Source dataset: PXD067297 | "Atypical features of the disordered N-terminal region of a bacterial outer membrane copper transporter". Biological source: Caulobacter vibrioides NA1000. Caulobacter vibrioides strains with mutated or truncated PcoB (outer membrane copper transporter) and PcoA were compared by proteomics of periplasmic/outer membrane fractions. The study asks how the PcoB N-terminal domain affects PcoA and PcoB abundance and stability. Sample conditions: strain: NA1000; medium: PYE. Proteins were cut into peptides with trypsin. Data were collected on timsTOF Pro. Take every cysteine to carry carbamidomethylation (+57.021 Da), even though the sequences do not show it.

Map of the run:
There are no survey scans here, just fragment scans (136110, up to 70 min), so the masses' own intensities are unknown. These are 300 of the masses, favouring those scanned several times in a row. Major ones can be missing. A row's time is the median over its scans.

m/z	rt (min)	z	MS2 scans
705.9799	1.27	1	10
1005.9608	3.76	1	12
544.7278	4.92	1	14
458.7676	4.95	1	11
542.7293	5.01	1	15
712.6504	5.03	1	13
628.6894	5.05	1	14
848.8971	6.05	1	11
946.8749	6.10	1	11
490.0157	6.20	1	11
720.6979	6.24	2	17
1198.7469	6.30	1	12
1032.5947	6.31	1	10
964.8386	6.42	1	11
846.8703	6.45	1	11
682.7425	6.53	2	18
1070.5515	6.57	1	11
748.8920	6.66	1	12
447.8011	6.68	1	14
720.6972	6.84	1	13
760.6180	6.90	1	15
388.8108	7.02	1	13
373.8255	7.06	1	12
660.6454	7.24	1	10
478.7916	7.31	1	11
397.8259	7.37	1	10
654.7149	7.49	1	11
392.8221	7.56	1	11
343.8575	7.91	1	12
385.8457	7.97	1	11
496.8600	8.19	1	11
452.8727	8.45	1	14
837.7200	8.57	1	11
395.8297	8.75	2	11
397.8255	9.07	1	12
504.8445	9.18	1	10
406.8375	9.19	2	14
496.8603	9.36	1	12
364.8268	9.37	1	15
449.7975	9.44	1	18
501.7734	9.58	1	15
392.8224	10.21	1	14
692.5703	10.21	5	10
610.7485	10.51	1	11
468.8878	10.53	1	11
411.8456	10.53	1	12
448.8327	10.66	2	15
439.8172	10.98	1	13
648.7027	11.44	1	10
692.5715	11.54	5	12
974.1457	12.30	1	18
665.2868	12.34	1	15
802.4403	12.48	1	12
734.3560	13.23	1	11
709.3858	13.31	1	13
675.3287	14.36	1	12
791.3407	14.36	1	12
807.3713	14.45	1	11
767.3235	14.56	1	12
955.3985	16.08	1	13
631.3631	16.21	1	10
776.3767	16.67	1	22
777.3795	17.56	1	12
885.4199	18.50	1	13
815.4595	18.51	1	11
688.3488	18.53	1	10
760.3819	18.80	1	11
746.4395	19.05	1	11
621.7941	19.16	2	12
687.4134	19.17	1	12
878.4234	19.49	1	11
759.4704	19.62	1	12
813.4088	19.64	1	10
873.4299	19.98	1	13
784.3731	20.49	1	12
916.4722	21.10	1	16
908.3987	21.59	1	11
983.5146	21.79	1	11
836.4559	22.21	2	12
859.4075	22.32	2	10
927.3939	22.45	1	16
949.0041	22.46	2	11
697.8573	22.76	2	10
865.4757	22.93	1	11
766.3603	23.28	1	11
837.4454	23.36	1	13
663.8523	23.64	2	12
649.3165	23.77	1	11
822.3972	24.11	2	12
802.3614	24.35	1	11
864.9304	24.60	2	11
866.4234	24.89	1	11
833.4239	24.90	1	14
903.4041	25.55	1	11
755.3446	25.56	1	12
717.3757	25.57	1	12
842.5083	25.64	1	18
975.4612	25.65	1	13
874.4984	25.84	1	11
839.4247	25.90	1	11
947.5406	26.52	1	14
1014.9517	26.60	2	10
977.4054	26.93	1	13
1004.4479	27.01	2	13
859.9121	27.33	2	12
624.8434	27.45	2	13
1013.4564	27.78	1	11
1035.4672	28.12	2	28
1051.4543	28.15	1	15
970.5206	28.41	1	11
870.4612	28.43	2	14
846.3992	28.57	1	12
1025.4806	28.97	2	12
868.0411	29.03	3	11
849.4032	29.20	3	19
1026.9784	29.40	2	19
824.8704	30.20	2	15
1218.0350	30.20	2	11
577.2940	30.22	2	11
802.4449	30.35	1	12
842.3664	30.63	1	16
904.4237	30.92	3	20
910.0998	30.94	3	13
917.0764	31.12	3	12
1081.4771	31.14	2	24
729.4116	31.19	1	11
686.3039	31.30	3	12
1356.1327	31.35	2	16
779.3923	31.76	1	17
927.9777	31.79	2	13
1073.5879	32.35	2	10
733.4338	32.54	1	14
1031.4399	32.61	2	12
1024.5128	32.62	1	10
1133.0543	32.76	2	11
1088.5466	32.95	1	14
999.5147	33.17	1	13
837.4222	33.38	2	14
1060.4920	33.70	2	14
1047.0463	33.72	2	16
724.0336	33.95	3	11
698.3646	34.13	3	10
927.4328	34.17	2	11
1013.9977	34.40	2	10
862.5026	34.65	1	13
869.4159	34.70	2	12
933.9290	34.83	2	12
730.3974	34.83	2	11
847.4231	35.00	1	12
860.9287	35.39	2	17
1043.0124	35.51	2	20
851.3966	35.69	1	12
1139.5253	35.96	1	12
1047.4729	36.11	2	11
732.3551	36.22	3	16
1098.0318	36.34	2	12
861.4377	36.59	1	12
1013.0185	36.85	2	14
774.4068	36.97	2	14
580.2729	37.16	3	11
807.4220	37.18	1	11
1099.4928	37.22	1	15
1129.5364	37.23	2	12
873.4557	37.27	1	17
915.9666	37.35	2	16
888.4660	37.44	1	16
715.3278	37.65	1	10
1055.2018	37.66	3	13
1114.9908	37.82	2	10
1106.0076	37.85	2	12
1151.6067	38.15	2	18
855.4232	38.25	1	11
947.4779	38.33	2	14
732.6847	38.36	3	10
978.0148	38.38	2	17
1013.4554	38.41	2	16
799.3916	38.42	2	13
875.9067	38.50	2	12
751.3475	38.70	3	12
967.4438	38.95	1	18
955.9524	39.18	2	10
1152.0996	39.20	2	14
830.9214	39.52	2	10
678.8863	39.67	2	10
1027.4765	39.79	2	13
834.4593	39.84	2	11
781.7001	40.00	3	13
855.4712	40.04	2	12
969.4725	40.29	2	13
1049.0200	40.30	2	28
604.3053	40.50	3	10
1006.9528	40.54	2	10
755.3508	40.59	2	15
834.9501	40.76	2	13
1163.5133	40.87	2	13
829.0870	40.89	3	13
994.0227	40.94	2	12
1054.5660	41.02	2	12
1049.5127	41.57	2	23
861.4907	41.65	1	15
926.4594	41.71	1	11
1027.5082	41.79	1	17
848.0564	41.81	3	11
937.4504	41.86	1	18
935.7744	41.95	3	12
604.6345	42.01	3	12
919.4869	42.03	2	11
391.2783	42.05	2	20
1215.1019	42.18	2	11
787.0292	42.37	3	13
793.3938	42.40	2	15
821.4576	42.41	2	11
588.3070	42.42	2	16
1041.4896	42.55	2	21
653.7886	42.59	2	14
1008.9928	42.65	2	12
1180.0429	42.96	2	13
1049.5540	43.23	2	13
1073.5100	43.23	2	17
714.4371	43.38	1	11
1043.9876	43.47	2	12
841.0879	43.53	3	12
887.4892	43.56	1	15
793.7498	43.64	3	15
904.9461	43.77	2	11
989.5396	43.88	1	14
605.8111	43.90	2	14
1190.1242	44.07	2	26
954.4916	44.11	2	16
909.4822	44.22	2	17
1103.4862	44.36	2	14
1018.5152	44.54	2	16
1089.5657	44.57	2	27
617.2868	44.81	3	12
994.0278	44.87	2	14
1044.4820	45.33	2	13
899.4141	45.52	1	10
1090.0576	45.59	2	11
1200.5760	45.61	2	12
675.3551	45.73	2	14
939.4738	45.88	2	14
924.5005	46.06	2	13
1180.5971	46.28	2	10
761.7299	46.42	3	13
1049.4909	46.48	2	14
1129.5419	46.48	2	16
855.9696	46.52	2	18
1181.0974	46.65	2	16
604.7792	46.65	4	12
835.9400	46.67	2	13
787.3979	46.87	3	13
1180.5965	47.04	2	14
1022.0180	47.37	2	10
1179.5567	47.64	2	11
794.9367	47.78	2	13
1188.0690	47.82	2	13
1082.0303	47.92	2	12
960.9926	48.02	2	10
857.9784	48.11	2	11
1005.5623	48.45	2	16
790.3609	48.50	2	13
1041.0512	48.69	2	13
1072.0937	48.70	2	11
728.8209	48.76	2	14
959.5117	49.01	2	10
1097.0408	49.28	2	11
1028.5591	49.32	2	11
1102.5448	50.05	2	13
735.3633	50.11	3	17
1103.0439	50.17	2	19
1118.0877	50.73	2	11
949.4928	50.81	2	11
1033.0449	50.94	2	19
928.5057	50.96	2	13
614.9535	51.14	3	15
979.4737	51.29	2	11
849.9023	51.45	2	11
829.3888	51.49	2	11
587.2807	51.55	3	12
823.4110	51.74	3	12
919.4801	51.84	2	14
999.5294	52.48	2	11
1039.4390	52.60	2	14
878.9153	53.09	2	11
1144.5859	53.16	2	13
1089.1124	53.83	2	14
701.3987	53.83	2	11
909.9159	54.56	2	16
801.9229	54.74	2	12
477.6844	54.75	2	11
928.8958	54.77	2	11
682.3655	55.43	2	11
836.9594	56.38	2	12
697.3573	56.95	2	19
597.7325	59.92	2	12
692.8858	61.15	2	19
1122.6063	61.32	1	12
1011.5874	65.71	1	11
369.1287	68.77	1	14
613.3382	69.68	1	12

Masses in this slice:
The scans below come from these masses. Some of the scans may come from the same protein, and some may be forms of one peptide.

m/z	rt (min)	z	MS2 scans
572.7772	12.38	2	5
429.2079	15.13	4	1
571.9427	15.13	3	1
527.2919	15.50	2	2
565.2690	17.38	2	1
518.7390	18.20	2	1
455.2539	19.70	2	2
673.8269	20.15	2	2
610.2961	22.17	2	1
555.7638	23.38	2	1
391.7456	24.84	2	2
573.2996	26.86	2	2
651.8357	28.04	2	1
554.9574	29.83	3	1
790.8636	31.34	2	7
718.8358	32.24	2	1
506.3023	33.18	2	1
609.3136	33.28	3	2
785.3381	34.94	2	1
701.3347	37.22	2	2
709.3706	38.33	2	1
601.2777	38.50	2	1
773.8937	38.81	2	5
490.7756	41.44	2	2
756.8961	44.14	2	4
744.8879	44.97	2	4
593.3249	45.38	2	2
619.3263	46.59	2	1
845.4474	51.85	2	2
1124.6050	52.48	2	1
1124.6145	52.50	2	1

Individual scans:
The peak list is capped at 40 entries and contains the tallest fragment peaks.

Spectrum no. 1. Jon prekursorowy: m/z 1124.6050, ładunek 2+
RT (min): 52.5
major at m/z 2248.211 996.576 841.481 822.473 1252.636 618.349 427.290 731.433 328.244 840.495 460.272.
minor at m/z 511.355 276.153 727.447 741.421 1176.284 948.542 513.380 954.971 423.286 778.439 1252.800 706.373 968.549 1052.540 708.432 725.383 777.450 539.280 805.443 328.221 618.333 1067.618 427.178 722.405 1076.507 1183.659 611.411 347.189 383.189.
Peptide: ILTLVADNPEDAPPALSALAEK
Posterior probability: 90%
Protein: Uncharacterized protein (CCNA_02565, A0A0H3CAU9)
Marked peaks:
276.153: y(2)
347.189: y(3)
460.272: y(4)
618.349: y(6)
731.433: y(7)
996.576: y(10)
1067.618: y(11)
328.221: b(3)
611.411: b(6)
840.495: b(8)
1252.636: b(12)
708.432: b(7)-18
822.473: b(8)-18
2248.211: precursor
427.290: int LTLV

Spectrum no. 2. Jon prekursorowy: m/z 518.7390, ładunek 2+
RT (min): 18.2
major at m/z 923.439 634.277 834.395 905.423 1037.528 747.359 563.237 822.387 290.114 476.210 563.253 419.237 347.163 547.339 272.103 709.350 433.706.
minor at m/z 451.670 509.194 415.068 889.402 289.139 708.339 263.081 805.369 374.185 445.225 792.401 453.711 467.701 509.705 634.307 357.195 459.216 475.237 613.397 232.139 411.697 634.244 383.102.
Peptide: MASIASEDGR
Posterior probability: 99%
Protein: CRP-family transcription regulator (CCNA_01478, A0A0H3C6P7)
Marked peaks:
232.139: y(2)
347.163: y(3)
476.210: y(4)
563.237: y(5)
634.277: y(6)
747.359: y(7)
374.185: y(7)^2
834.395: y(8)
905.423: y(9)
290.114: b(3)
272.103: b(3)-18

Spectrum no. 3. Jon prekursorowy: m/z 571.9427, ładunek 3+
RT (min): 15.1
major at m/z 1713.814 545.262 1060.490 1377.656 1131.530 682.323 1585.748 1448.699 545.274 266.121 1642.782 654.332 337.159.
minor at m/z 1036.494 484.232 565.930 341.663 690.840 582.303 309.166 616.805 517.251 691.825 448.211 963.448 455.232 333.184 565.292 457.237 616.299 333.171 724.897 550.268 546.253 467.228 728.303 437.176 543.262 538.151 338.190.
Peptide: AGHAFVAPSGHHPDSAR
Posterior probability: 99%
Protein: Carboxymethylenebutenolidase (CCNA_00510, A0A0H3C5K6)
Marked peaks:
333.184: y(3)
448.211: y(4)
545.262: y(5)
682.323: y(6)
341.663: y(6)^2
963.448: y(9)
1060.490: y(10)
1131.530: y(11)
1377.656: y(13)
1448.699: y(14)
1585.748: y(15)
1642.782: y(16)
266.121: b(3)
337.159: b(4)
484.232: b(5)
654.332: b(7)
565.292: b(6)-18
309.166: a(4)
565.930: precursor-18^3
1713.814: precursor
437.176: int HPDS

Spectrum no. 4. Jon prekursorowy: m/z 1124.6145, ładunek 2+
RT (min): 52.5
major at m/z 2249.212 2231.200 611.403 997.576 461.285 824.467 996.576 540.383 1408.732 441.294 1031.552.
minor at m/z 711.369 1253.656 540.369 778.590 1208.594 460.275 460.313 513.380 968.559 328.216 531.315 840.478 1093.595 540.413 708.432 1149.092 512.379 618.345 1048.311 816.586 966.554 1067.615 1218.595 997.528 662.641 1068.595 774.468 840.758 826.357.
The same precursor as scan 1 and at about the same time. Shared peaks include that scan's b(6), b(8), y(4), y(6), y(10) and y(11).
Peptide: ILTLVADNPEDAPPALSALAEK
Posterior probability: 90%
Protein: Uncharacterized protein (CCNA_02565, A0A0H3CAU9)
Marked peaks:
460.275: y(4)
531.315: y(5)
618.345: y(6)
996.576: y(10)
1067.615: y(11)
1408.732: y(14)
540.369: b(5)
611.403: b(6)
840.478: b(8)
708.432: b(7)-18
512.379: a(5)

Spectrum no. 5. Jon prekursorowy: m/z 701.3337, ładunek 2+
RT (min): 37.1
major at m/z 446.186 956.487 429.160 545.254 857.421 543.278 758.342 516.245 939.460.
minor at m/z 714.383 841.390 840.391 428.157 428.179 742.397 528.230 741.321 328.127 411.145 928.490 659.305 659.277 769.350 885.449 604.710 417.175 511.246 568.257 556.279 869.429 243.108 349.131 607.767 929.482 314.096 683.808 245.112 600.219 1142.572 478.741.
Peptide: AGNPGFDVVVPSNE
Posterior probability: 90%
Protein: Putrescine-binding periplasmic protein (CCNA_03239, A0A0H3CBV6)
Marked peaks:
349.131: y(3)
446.186: y(4)
545.254: y(5)
243.108: b(3)
659.277: b(7)
758.342: b(8)
857.421: b(9)
956.487: b(10)
428.179: y(4)-18
429.160: y(4)-17
528.230: y(5)-17
841.390: y(8)-17
741.321: b(8)-17
840.391: b(9)-17
939.460: b(10)-17
928.490: a(10)
417.175: int PGFD
516.245: int PGFDV

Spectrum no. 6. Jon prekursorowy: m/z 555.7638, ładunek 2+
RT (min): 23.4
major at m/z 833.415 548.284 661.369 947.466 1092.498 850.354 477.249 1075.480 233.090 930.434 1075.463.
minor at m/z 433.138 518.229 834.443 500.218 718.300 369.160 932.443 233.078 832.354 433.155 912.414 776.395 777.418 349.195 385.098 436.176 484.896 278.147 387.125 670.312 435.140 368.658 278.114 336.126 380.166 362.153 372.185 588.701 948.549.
Peptide: YNGDIAQAMK
Posterior probability: 99%
Protein: Putrescine-binding periplasmic protein (CCNA_03239, A0A0H3CBV6)
Marked peaks:
349.195: y(3)
477.249: y(4)
548.284: y(5)
661.369: y(6)
776.395: y(7)
833.415: y(8)
947.466: y(9)
278.114: b(2)
930.434: y(9)-17
433.138: b(4)-17

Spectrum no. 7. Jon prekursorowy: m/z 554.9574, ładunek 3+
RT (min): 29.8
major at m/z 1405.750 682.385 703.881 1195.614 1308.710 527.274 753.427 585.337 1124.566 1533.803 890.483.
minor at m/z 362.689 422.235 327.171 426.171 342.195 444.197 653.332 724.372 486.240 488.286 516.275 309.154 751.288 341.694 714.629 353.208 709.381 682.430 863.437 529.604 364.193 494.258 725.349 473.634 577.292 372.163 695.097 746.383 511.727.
Peptide: EGAPLAAYHAPPLEAR
Posterior probability: 99%
Protein: Carboxymethylenebutenolidase (CCNA_00510, A0A0H3C5K6)
Marked peaks:
488.286: y(4)
585.337: y(5)
682.385: y(6)
341.694: y(6)^2
753.427: y(7)
890.483: y(8)
527.274: y(9)^2
1124.566: y(10)
1195.614: y(11)
1308.710: y(12)
1405.750: y(13)
1533.803: y(15)
372.163: int AYH
516.275: int PLAAY

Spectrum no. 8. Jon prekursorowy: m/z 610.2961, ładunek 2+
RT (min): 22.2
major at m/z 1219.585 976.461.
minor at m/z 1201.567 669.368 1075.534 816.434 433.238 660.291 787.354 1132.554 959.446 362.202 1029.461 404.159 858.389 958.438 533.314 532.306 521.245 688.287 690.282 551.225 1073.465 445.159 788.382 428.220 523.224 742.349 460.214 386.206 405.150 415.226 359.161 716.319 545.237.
Peptide: SGVCFHVATNK
Posterior probability: 99%
Protein: Lipoprotein (CCNA_01534, A0A0H3C865)
Marked peaks:
362.202: y(3)
433.238: y(4)
532.306: y(5)
669.368: y(6)
816.434: y(7)
976.461: y(8)
1075.534: y(9)
1132.554: y(10)
404.159: b(4)
551.225: b(5)
688.287: b(6)
787.354: b(7)
858.389: b(8)
959.446: b(9)
1073.465: b(10)
415.226: y(4)-18
660.291: a(6)
1219.585: precursor

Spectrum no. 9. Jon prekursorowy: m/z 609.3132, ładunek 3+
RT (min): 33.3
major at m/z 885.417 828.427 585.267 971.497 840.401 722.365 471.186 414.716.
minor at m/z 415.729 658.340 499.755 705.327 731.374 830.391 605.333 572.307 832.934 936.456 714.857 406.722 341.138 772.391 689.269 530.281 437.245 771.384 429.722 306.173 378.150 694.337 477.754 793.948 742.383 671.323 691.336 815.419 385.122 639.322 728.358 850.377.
Peptide: YLGHSVNNIPQDMLPK
Posterior probability: 90%
Protein: Putrescine-binding periplasmic protein (CCNA_03239, A0A0H3CBV6)
Marked peaks:
731.374: y(6)
828.427: y(7)
414.716: y(7)^2
885.417: b(8)
499.755: b(9)^2
639.322: b(6)-18
585.267: int PQDML

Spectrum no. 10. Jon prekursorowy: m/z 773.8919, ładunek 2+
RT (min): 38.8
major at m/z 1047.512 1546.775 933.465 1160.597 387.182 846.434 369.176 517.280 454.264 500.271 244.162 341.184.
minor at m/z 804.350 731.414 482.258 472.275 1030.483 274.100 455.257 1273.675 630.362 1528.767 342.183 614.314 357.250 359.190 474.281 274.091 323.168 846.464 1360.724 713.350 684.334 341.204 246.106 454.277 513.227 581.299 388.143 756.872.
Peptide: EGSLINSDTLCIPK
Posterior probability: 99%
Protein: Putrescine-binding periplasmic protein (CCNA_03239, A0A0H3CBV6)
Marked peaks:
244.162: y(2)
357.250: y(3)
517.280: y(4)
630.362: y(5)
731.414: y(6)
846.434: y(7)
933.465: y(8)
1047.512: y(9)
1160.597: y(10)
1273.675: y(11)
1360.724: y(12)
274.100: b(3)
387.182: b(4)
500.271: b(5)
614.314: b(6)
1030.483: y(9)-17
369.176: b(4)-18
482.258: b(5)-18
246.106: a(3)
359.190: a(4)
472.275: a(5)
1546.775: precursor

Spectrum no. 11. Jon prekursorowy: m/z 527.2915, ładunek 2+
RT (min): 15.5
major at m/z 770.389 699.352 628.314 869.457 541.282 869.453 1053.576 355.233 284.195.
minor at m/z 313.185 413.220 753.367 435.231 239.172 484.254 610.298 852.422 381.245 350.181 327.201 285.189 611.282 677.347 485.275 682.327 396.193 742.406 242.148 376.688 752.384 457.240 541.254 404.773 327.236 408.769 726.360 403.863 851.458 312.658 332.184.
Peptide: AIVAASGATHR
Posterior probability: 99%
Protein: Aerobic-type carbon monoxide dehydrogenase, small subunit CoxS (CCNA_00022, A0A0H3C536)
Marked peaks:
413.220: y(3)
541.282: y(5)
628.314: y(6)
699.352: y(7)
350.181: y(7)^2
770.389: y(8)
869.457: y(9)
435.231: y(9)^2
284.195: b(3)
355.233: b(4)
742.406: b(9)
396.193: y(3)-17
610.298: y(6)-18
611.282: y(6)-17
682.327: y(7)-17
752.384: y(8)-18
753.367: y(8)-17
376.688: y(8)-18^2
852.422: y(9)-17
327.236: a(4)
1053.576: precursor
242.148: int VAA

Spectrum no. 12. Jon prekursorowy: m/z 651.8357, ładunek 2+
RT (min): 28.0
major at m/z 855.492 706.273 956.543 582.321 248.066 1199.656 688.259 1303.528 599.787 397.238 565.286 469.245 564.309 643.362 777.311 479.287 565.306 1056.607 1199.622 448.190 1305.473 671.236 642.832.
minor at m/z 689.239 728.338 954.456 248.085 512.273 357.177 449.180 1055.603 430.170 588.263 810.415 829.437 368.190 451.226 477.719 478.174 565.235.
Peptide: SCVTPIEAVGAAK
Posterior probability: 90%
Protein: Aerobic-type carbon monoxide dehydrogenase, small subunit CoxS (CCNA_00022, A0A0H3C536)
Marked peaks:
855.492: y(9)
956.543: y(10)
1055.603: y(11)
248.066: b(2)
448.190: b(4)
430.170: b(4)-18
642.832: precursor-18^2
357.177: int EAVG
1056.607: y(11) isotope

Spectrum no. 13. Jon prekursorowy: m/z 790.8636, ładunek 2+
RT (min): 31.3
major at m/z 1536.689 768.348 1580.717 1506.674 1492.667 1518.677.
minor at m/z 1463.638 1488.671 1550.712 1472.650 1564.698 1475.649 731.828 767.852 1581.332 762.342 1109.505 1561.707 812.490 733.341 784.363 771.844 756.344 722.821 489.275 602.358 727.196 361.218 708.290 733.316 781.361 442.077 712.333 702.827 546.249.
Peptide: unassigned

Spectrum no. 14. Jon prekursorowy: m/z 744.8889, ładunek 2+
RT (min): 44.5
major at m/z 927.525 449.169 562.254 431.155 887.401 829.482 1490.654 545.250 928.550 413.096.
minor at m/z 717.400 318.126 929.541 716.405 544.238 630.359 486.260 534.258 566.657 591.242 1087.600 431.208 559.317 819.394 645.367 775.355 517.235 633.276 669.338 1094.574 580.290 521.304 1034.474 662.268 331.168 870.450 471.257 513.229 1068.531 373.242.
Peptide: TDTMIPLSAVDAVR
Posterior probability: 90%
Protein: Carboxymethylenebutenolidase (CCNA_00510, A0A0H3C5K6)
Marked peaks:
559.317: y(5)
630.359: y(6)
717.400: y(7)
927.525: y(9)
318.126: b(3)
449.169: b(4)
562.254: b(5)
431.155: b(4)-18
544.238: b(5)-18
534.258: a(5)
Likely interfering peptide: AADFDAALALANATR, charge 2, m/z 745.88; its peaks: b(6) 591.242, y(6) 645.367, y(7) 716.405, y(8) 829.482

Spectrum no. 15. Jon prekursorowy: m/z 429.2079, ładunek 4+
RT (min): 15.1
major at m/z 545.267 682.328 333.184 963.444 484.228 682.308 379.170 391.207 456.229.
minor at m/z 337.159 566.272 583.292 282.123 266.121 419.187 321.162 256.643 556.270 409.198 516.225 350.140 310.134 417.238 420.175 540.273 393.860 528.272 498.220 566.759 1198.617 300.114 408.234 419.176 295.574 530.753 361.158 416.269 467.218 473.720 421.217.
Same neutral mass as scan 3, in a different charge state and at about the same time. Recurring here: scan 3's b(3), b(4), b(5), y(3), y(5), y(6) and y(9).
Peptide: AGHAFVAPSGHHPDSAR
Posterior probability: 99%
Protein: Carboxymethylenebutenolidase (CCNA_00510, A0A0H3C5K6)
Marked peaks:
333.184: y(3)
545.267: y(5)
682.328: y(6)
963.444: y(9)
530.753: y(10)^2
566.272: y(11)^2
266.121: b(3)
337.159: b(4)
484.228: b(5)
583.292: b(6)
379.170: int PSGH
419.176: int SGHH

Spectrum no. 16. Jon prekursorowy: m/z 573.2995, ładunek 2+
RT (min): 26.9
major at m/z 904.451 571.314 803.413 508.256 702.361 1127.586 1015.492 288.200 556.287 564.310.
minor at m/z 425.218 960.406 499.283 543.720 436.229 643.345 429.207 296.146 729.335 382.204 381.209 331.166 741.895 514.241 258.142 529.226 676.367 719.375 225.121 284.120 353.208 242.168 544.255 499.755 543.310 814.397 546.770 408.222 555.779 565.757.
Peptide: IQTTMPADLR
Posterior probability: 99%
Protein: Polyphosphate kinase (ppk1, A0A0H3C7E3)
Marked peaks:
288.200: y(2)
571.314: y(5)
702.361: y(6)
803.413: y(7)
904.451: y(8)
1015.492: y(9)-17
508.256: y(9)-17^2
225.121: b(2)-17
284.120: int PAD

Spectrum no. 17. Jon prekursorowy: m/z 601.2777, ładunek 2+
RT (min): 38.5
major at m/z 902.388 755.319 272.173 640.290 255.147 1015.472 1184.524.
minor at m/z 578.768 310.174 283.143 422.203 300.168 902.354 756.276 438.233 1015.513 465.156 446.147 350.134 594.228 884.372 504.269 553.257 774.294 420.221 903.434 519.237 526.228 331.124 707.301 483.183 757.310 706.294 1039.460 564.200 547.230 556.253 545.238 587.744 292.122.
Peptide: WLFDSDQYK
Posterior probability: 99%
Protein: Putrescine-binding periplasmic protein (CCNA_03239, A0A0H3CBV6)
Marked peaks:
310.174: y(2)
438.233: y(3)
553.257: y(4)
640.290: y(5)
755.319: y(6)
902.388: y(7)
1015.472: y(8)
300.168: b(2)
420.221: y(3)-18
884.372: y(7)-18
272.173: a(2)
331.124: int SDQ
350.134: int FDS
446.147: int DSDQ
465.156: int FDSD

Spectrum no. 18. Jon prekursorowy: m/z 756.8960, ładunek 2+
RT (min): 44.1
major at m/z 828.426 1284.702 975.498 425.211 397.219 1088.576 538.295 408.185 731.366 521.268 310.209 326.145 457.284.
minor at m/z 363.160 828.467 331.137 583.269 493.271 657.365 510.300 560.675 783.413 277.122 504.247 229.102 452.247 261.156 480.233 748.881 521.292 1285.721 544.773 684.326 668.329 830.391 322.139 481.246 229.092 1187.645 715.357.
Peptide: NNPVIFPPADVMAK
Posterior probability: 90%
Protein: Putrescine-binding periplasmic protein (CCNA_03239, A0A0H3CBV6)
Marked peaks:
731.366: y(7)
828.426: y(8)
975.498: y(9)
1088.576: y(10)
1187.645: y(11)
1284.702: y(12)
229.092: b(2)
326.145: b(3)
425.211: b(4)
538.295: b(5)
408.185: b(4)-17
521.268: b(5)-17
397.219: a(4)
510.300: a(5)
310.209: int PVI

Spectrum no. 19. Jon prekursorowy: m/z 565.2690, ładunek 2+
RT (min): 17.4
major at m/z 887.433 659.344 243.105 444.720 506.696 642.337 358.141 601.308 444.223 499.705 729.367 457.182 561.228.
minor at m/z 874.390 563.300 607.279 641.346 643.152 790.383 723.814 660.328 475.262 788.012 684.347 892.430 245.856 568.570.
Peptide: NGAPMPSAQTR
Posterior probability: 80%
Protein: Polyphosphate kinase (ppk1, A0A0H3C7E3), if the peptide is right
Marked peaks:
475.262: y(4)
659.344: y(6)
790.383: y(7)
887.433: y(8)
444.223: y(8)^2
243.105: b(3)
641.346: y(6)-18

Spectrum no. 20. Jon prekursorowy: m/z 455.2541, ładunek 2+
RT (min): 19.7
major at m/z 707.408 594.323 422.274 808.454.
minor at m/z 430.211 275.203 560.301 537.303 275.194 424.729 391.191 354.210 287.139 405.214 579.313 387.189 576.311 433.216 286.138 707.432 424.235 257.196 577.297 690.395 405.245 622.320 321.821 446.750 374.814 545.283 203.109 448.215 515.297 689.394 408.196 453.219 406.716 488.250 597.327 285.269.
Peptide: TTLGDFKK
Posterior probability: 99%
Protein: Putrescine-binding periplasmic protein (CCNA_03239, A0A0H3CBV6)
Marked peaks:
275.203: y(2)
422.274: y(3)
537.303: y(4)
594.323: y(5)
707.408: y(6)
354.210: y(6)^2
808.454: y(7)
257.196: y(2)-18
405.245: y(3)-17
576.311: y(5)-18
577.297: y(5)-17
689.394: y(6)-18
286.138: int LGD
387.189: int TLGD
448.215: int GDFK

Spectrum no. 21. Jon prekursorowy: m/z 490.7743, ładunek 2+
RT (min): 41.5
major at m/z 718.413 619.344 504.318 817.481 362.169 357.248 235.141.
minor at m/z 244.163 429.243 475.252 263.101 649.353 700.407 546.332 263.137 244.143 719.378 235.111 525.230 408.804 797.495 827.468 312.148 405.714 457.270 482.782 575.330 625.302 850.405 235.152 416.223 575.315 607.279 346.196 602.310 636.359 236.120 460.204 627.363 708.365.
Peptide: YVVDFLPK
Posterior probability: 99%
Protein: Nitrogen regulatory protein P-II (glnB, A0A0H3C8U4)
Marked peaks:
244.163: y(2)
357.248: y(3)
504.318: y(4)
619.344: y(5)
718.413: y(6)
817.481: y(7)
263.137: b(2)
700.407: y(6)-18
719.378: b(6)-18
235.141: a(2)
263.101: int DF
362.169: int VDF
475.252: int VDFL

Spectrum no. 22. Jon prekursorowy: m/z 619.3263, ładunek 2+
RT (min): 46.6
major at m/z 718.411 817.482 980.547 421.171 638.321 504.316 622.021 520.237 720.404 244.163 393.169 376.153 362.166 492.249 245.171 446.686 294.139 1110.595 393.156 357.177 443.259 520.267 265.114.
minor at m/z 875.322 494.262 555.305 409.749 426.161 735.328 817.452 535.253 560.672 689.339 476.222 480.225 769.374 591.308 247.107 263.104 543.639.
Against scan 21, this peptide measures about 257.10 Da heavier. The peaks in common include that scan's y(2), y(4), y(6) and y(7). Shifted by that mass: that scan's b(2) to 520.237 (b(5) here).
Peptide: GAEYVVDFLPK
Posterior probability: 99%
Protein: Nitrogen regulatory protein P-II (glnB, A0A0H3C8U4)
Marked peaks:
244.163: y(2)
504.316: y(4)
718.411: y(6)
817.482: y(7)
980.547: y(8)
555.305: y(9)^2
421.171: b(4)
520.237: b(5)
263.104: int DF

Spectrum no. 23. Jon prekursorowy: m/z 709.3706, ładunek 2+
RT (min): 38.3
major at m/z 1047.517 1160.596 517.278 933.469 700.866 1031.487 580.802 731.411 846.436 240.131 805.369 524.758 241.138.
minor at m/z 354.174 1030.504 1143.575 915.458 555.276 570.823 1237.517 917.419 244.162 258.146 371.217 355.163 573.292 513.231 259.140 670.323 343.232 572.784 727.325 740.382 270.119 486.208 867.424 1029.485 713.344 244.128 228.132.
Against scan 10, the neutral mass is about 129.04 Da lighter. Shared peaks include scan 10's y(2), y(4), y(6), y(7), y(8), y(9) and y(10). Moved by the same mass: scan 10's b(4) to 258.146 (b(3) here).
Peptide: GSLINSDTLCIPK
Posterior probability: 99%
Protein: Putrescine-binding periplasmic protein (CCNA_03239, A0A0H3CBV6)
Marked peaks:
244.162: y(2)
517.278: y(4)
731.411: y(6)
846.436: y(7)
933.469: y(8)
1047.517: y(9)
1160.596: y(10)
580.802: y(10)^2
258.146: b(3)
915.458: y(8)-18
1143.575: y(10)-17
240.131: b(3)-18
555.276: b(6)-17
228.132: int IN

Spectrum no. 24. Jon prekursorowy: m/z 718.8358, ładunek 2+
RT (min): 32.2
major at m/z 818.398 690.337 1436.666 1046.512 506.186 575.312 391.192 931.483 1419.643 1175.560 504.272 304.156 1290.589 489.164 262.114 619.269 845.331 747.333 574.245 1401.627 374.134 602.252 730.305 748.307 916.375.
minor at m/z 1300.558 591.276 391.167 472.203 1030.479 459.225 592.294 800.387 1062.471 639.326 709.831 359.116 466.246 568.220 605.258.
Peptide: FNEDLQDALSER
Posterior probability: 99%
Protein: UrcA family protein (CCNA_01185, A0A0H3C7I4)
Marked peaks:
304.156: y(2)
391.192: y(3)
504.272: y(4)
575.312: y(5)
690.337: y(6)
818.398: y(7)
931.483: y(8)
466.246: y(8)^2
1046.512: y(9)
1175.560: y(10)
262.114: b(2)
391.167: b(3)
506.186: b(4)
619.269: b(5)
747.333: b(6)
800.387: y(7)-18
374.134: b(3)-17
489.164: b(4)-17
602.252: b(5)-17
730.305: b(6)-17
845.331: b(7)-17
916.375: b(8)-17
591.276: a(5)
709.831: precursor-18^2
1436.666: precursor
359.116: int NED
472.203: int NEDL

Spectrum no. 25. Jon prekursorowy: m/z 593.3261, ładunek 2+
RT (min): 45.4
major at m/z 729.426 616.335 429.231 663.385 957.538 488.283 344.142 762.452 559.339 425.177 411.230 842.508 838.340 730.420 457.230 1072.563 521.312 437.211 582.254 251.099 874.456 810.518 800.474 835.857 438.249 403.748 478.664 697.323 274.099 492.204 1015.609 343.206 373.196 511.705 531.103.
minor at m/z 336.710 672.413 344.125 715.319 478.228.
Peptide: LDDILQAIER
Posterior probability: 99%
Protein: DUF86 domain-containing protein (CCNA_03175, A0A0H3CBM2)
Marked peaks:
488.283: y(4)
616.335: y(5)
729.426: y(6)
842.508: y(7)
957.538: y(8)
1072.563: y(9)
344.142: b(3)
457.230: b(4)

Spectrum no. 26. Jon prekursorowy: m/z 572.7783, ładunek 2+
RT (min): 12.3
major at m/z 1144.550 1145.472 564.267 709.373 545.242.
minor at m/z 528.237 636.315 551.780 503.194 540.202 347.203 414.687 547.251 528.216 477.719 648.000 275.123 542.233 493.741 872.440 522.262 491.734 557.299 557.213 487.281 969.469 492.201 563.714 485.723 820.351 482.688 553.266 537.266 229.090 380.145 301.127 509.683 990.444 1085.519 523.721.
Peptide: TGNYHPQTAR
Posterior probability: 99%
Protein: Polyphosphate kinase (ppk1, A0A0H3C7E3)
Marked peaks:
347.203: y(3)
709.373: y(6)
872.440: y(7)
493.741: y(8)^2
522.262: y(9)^2
485.723: b(9)^2
969.469: y(8)-17
564.267: precursor-17^2
1144.550: precursor

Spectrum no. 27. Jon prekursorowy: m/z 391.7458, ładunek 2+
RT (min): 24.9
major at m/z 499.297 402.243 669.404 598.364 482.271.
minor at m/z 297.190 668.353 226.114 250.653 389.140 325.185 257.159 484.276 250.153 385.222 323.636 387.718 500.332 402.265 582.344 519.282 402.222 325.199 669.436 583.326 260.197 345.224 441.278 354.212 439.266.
Peptide: LAVPGAVR
Posterior probability: 99%
Protein: Lipoprotein (CCNA_01534, A0A0H3C865)
Marked peaks:
345.224: y(3)
402.243: y(4)
499.297: y(5)
250.153: y(5)^2
598.364: y(6)
669.404: y(7)
257.159: y(2)-17
385.222: y(4)-17
482.271: y(5)-17
325.185: int AVPG

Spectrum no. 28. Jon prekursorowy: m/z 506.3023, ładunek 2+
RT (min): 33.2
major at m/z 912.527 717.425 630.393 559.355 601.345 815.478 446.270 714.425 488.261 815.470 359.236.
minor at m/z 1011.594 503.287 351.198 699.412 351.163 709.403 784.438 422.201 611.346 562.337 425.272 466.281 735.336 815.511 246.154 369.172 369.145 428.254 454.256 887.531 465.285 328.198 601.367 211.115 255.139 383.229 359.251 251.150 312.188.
Peptide: VPTILHFGK
Posterior probability: 99%
Protein: Carboxymethylenebutenolidase (CCNA_00510, A0A0H3C5K6)
Marked peaks:
351.198: y(3)
488.261: y(4)
601.345: y(5)
714.425: y(6)
815.478: y(7)
912.527: y(8)
1011.594: precursor
251.150: int LH
425.272: int PTIL
562.337: int PTILH
709.403: int PTILHF

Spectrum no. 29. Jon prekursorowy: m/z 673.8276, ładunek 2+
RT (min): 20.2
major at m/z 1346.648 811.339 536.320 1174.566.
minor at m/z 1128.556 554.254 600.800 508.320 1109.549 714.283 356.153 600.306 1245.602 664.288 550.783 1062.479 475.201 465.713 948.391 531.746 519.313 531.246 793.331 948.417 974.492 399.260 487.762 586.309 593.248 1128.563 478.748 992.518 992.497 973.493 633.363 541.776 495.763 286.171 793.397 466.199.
Peptide: TAIIHPCPTHAE
Posterior probability: 99%
Protein: CRP-family transcription regulator (CCNA_01478, A0A0H3C6P7)
Marked peaks:
356.153: y(3)
554.254: y(5)
714.283: y(6)
811.339: y(7)
948.391: y(8)
531.246: y(9)^2
1174.566: y(10)
1245.602: y(11)
286.171: b(3)
399.260: b(4)
536.320: b(5)
633.363: b(6)
793.397: b(7)
1128.563: b(10)
600.306: b(11)^2
793.331: y(7)-18
973.493: b(9)-18
508.320: a(5)
1346.648: precursor
593.248: int PCPTH
664.288: int PCPTHA
531.746: y(9)^2 isotope

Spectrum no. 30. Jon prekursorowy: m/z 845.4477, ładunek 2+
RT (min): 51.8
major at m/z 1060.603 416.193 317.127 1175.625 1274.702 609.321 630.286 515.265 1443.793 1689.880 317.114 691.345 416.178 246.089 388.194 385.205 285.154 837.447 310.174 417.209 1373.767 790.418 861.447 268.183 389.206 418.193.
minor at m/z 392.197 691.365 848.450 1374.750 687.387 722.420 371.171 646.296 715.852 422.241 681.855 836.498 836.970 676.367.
Peptide: MNAVVDPQIIDALYK
Posterior probability: 99%
Protein: Polyphosphate kinase (ppk1, A0A0H3C7E3)
Marked peaks:
310.174: y(2)
609.321: y(5)
722.420: y(6)
1060.603: y(9)
1175.625: y(10)
1274.702: y(11)
1373.767: y(12)
687.387: y(12)^2
246.089: b(2)
317.127: b(3)
416.193: b(4)
515.265: b(5)
630.286: b(6)
1689.880: precursor
285.154: int NAV
385.205: int AVVD

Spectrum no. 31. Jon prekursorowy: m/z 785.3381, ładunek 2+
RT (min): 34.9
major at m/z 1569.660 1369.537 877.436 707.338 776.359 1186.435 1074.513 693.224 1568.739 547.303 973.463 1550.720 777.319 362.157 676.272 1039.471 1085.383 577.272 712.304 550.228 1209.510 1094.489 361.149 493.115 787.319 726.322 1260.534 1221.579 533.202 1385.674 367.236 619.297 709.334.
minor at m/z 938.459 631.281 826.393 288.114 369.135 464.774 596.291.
Peptide: SLCDGCGLCCLVR
Posterior probability: 99%
Protein: UPF0260 protein CCNA_03385 (CCNA_03385, B8H4M6)
Marked peaks:
547.303: y(4)
707.338: y(5)
877.436: y(7)
1094.489: y(9)
1209.510: y(10)
1369.537: y(11)
361.149: b(3)
533.202: b(5)
693.224: b(6)
676.272: y(11)-18^2
1569.660: precursor
493.115: int CDGC

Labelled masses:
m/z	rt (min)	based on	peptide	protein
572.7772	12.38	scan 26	TGNYHPQTAR	ppk1
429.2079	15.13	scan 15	AGHAFVAPSGHHPDSAR	Carboxymethylenebutenolidase (A0A0H3C5K6)
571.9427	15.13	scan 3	AGHAFVAPSGHHPDSAR	Carboxymethylenebutenolidase (A0A0H3C5K6)
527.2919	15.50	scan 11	AIVAASGATHR	Aerobic-type carbon monoxide dehydrogenase, small subunit CoxS (A0A0H3C536)
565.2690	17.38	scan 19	NGAPMPSAQTR (uncertain)	ppk1, if the peptide is right
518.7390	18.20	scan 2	MASIASEDGR	CRP-family transcription regulator (A0A0H3C6P7)
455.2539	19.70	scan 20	TTLGDFKK	Putrescine-binding periplasmic protein (A0A0H3CBV6)
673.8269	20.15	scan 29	TAIIHPCPTHAE	CRP-family transcription regulator (A0A0H3C6P7)
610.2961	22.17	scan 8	SGVCFHVATNK	Lipoprotein (A0A0H3C865)
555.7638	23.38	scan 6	YNGDIAQAMK	Putrescine-binding periplasmic protein (A0A0H3CBV6)
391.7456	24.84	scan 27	LAVPGAVR	Lipoprotein (A0A0H3C865)
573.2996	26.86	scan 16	IQTTMPADLR	ppk1
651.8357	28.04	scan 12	SCVTPIEAVGAAK	Aerobic-type carbon monoxide dehydrogenase, small subunit CoxS (A0A0H3C536)
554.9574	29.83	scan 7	EGAPLAAYHAPPLEAR	Carboxymethylenebutenolidase (A0A0H3C5K6)
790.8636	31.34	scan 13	no label	-
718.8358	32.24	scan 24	FNEDLQDALSER	UrcA family protein (A0A0H3C7I4)
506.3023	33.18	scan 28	VPTILHFGK	Carboxymethylenebutenolidase (A0A0H3C5K6)
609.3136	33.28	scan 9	YLGHSVNNIPQDMLPK	Putrescine-binding periplasmic protein (A0A0H3CBV6)
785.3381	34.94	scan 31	SLCDGCGLCCLVR	CCNA_03385
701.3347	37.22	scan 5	AGNPGFDVVVPSNE	Putrescine-binding periplasmic protein (A0A0H3CBV6)
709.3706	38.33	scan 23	GSLINSDTLCIPK	Putrescine-binding periplasmic protein (A0A0H3CBV6)
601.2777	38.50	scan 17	WLFDSDQYK	Putrescine-binding periplasmic protein (A0A0H3CBV6)
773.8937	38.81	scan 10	EGSLINSDTLCIPK	Putrescine-binding periplasmic protein (A0A0H3CBV6)
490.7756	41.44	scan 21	YVVDFLPK	glnB
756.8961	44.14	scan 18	NNPVIFPPADVMAK	Putrescine-binding periplasmic protein (A0A0H3CBV6)
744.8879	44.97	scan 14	TDTMIPLSAVDAVR	Carboxymethylenebutenolidase (A0A0H3C5K6)
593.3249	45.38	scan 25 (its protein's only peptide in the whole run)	LDDILQAIER	DUF86 domain-containing protein (A0A0H3CBM2) (rests on one peptide)
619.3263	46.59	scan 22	GAEYVVDFLPK	glnB
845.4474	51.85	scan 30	MNAVVDPQIIDALYK	ppk1
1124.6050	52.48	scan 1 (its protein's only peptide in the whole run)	ILTLVADNPEDAPPALSALAEK	Uncharacterized protein (A0A0H3CAU9) (rests on one peptide)
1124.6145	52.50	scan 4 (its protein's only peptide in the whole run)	ILTLVADNPEDAPPALSALAEK	Uncharacterized protein (A0A0H3CAU9) (rests on one peptide)

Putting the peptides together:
- Scans 2 and 29: 2 peptides of CRP-family transcription regulator (CCNA_01478, A0A0H3C6P7). These scans cover residues 176-197 of its 248 residues.
- Scans 3, 7, 14, 15 and 28: 4 peptides of Carboxymethylenebutenolidase (CCNA_00510, A0A0H3C5K6). These scans cover residues 11-26, 154-176 and 189-205 of its 225 residues.
- Scans 5, 6, 9, 10, 17, 18, 20 and 23: 8 peptides of Putrescine-binding periplasmic protein (CCNA_03239, A0A0H3CBV6). These scans cover residues 62-69, 92-105, 172-180, 199-214, 249-258, 270-283 and 330-343 of its 368 residues.
- Scans 8 and 27: 2 peptides of Lipoprotein (CCNA_01534, A0A0H3C865). These scans cover residues 31-41 and 120-127 of its 132 residues.
- Scans 11 and 12: 2 peptides of Aerobic-type carbon monoxide dehydrogenase, small subunit CoxS (CCNA_00022, A0A0H3C536). These scans cover residues 58-70 and 162-172 of its 176 residues.
- Scans 16, 26 and 30: 3 peptides of Polyphosphate kinase (ppk1, A0A0H3C7E3). These scans cover residues 291-300, 482-491 and 562-576 of its 738 residues. Scan 19 may belong here too.
- Scans 21 and 22: 2 peptides of Nitrogen regulatory protein P-II (glnB, A0A0H3C8U4). These scans cover residues 48-58 of its 112 residues.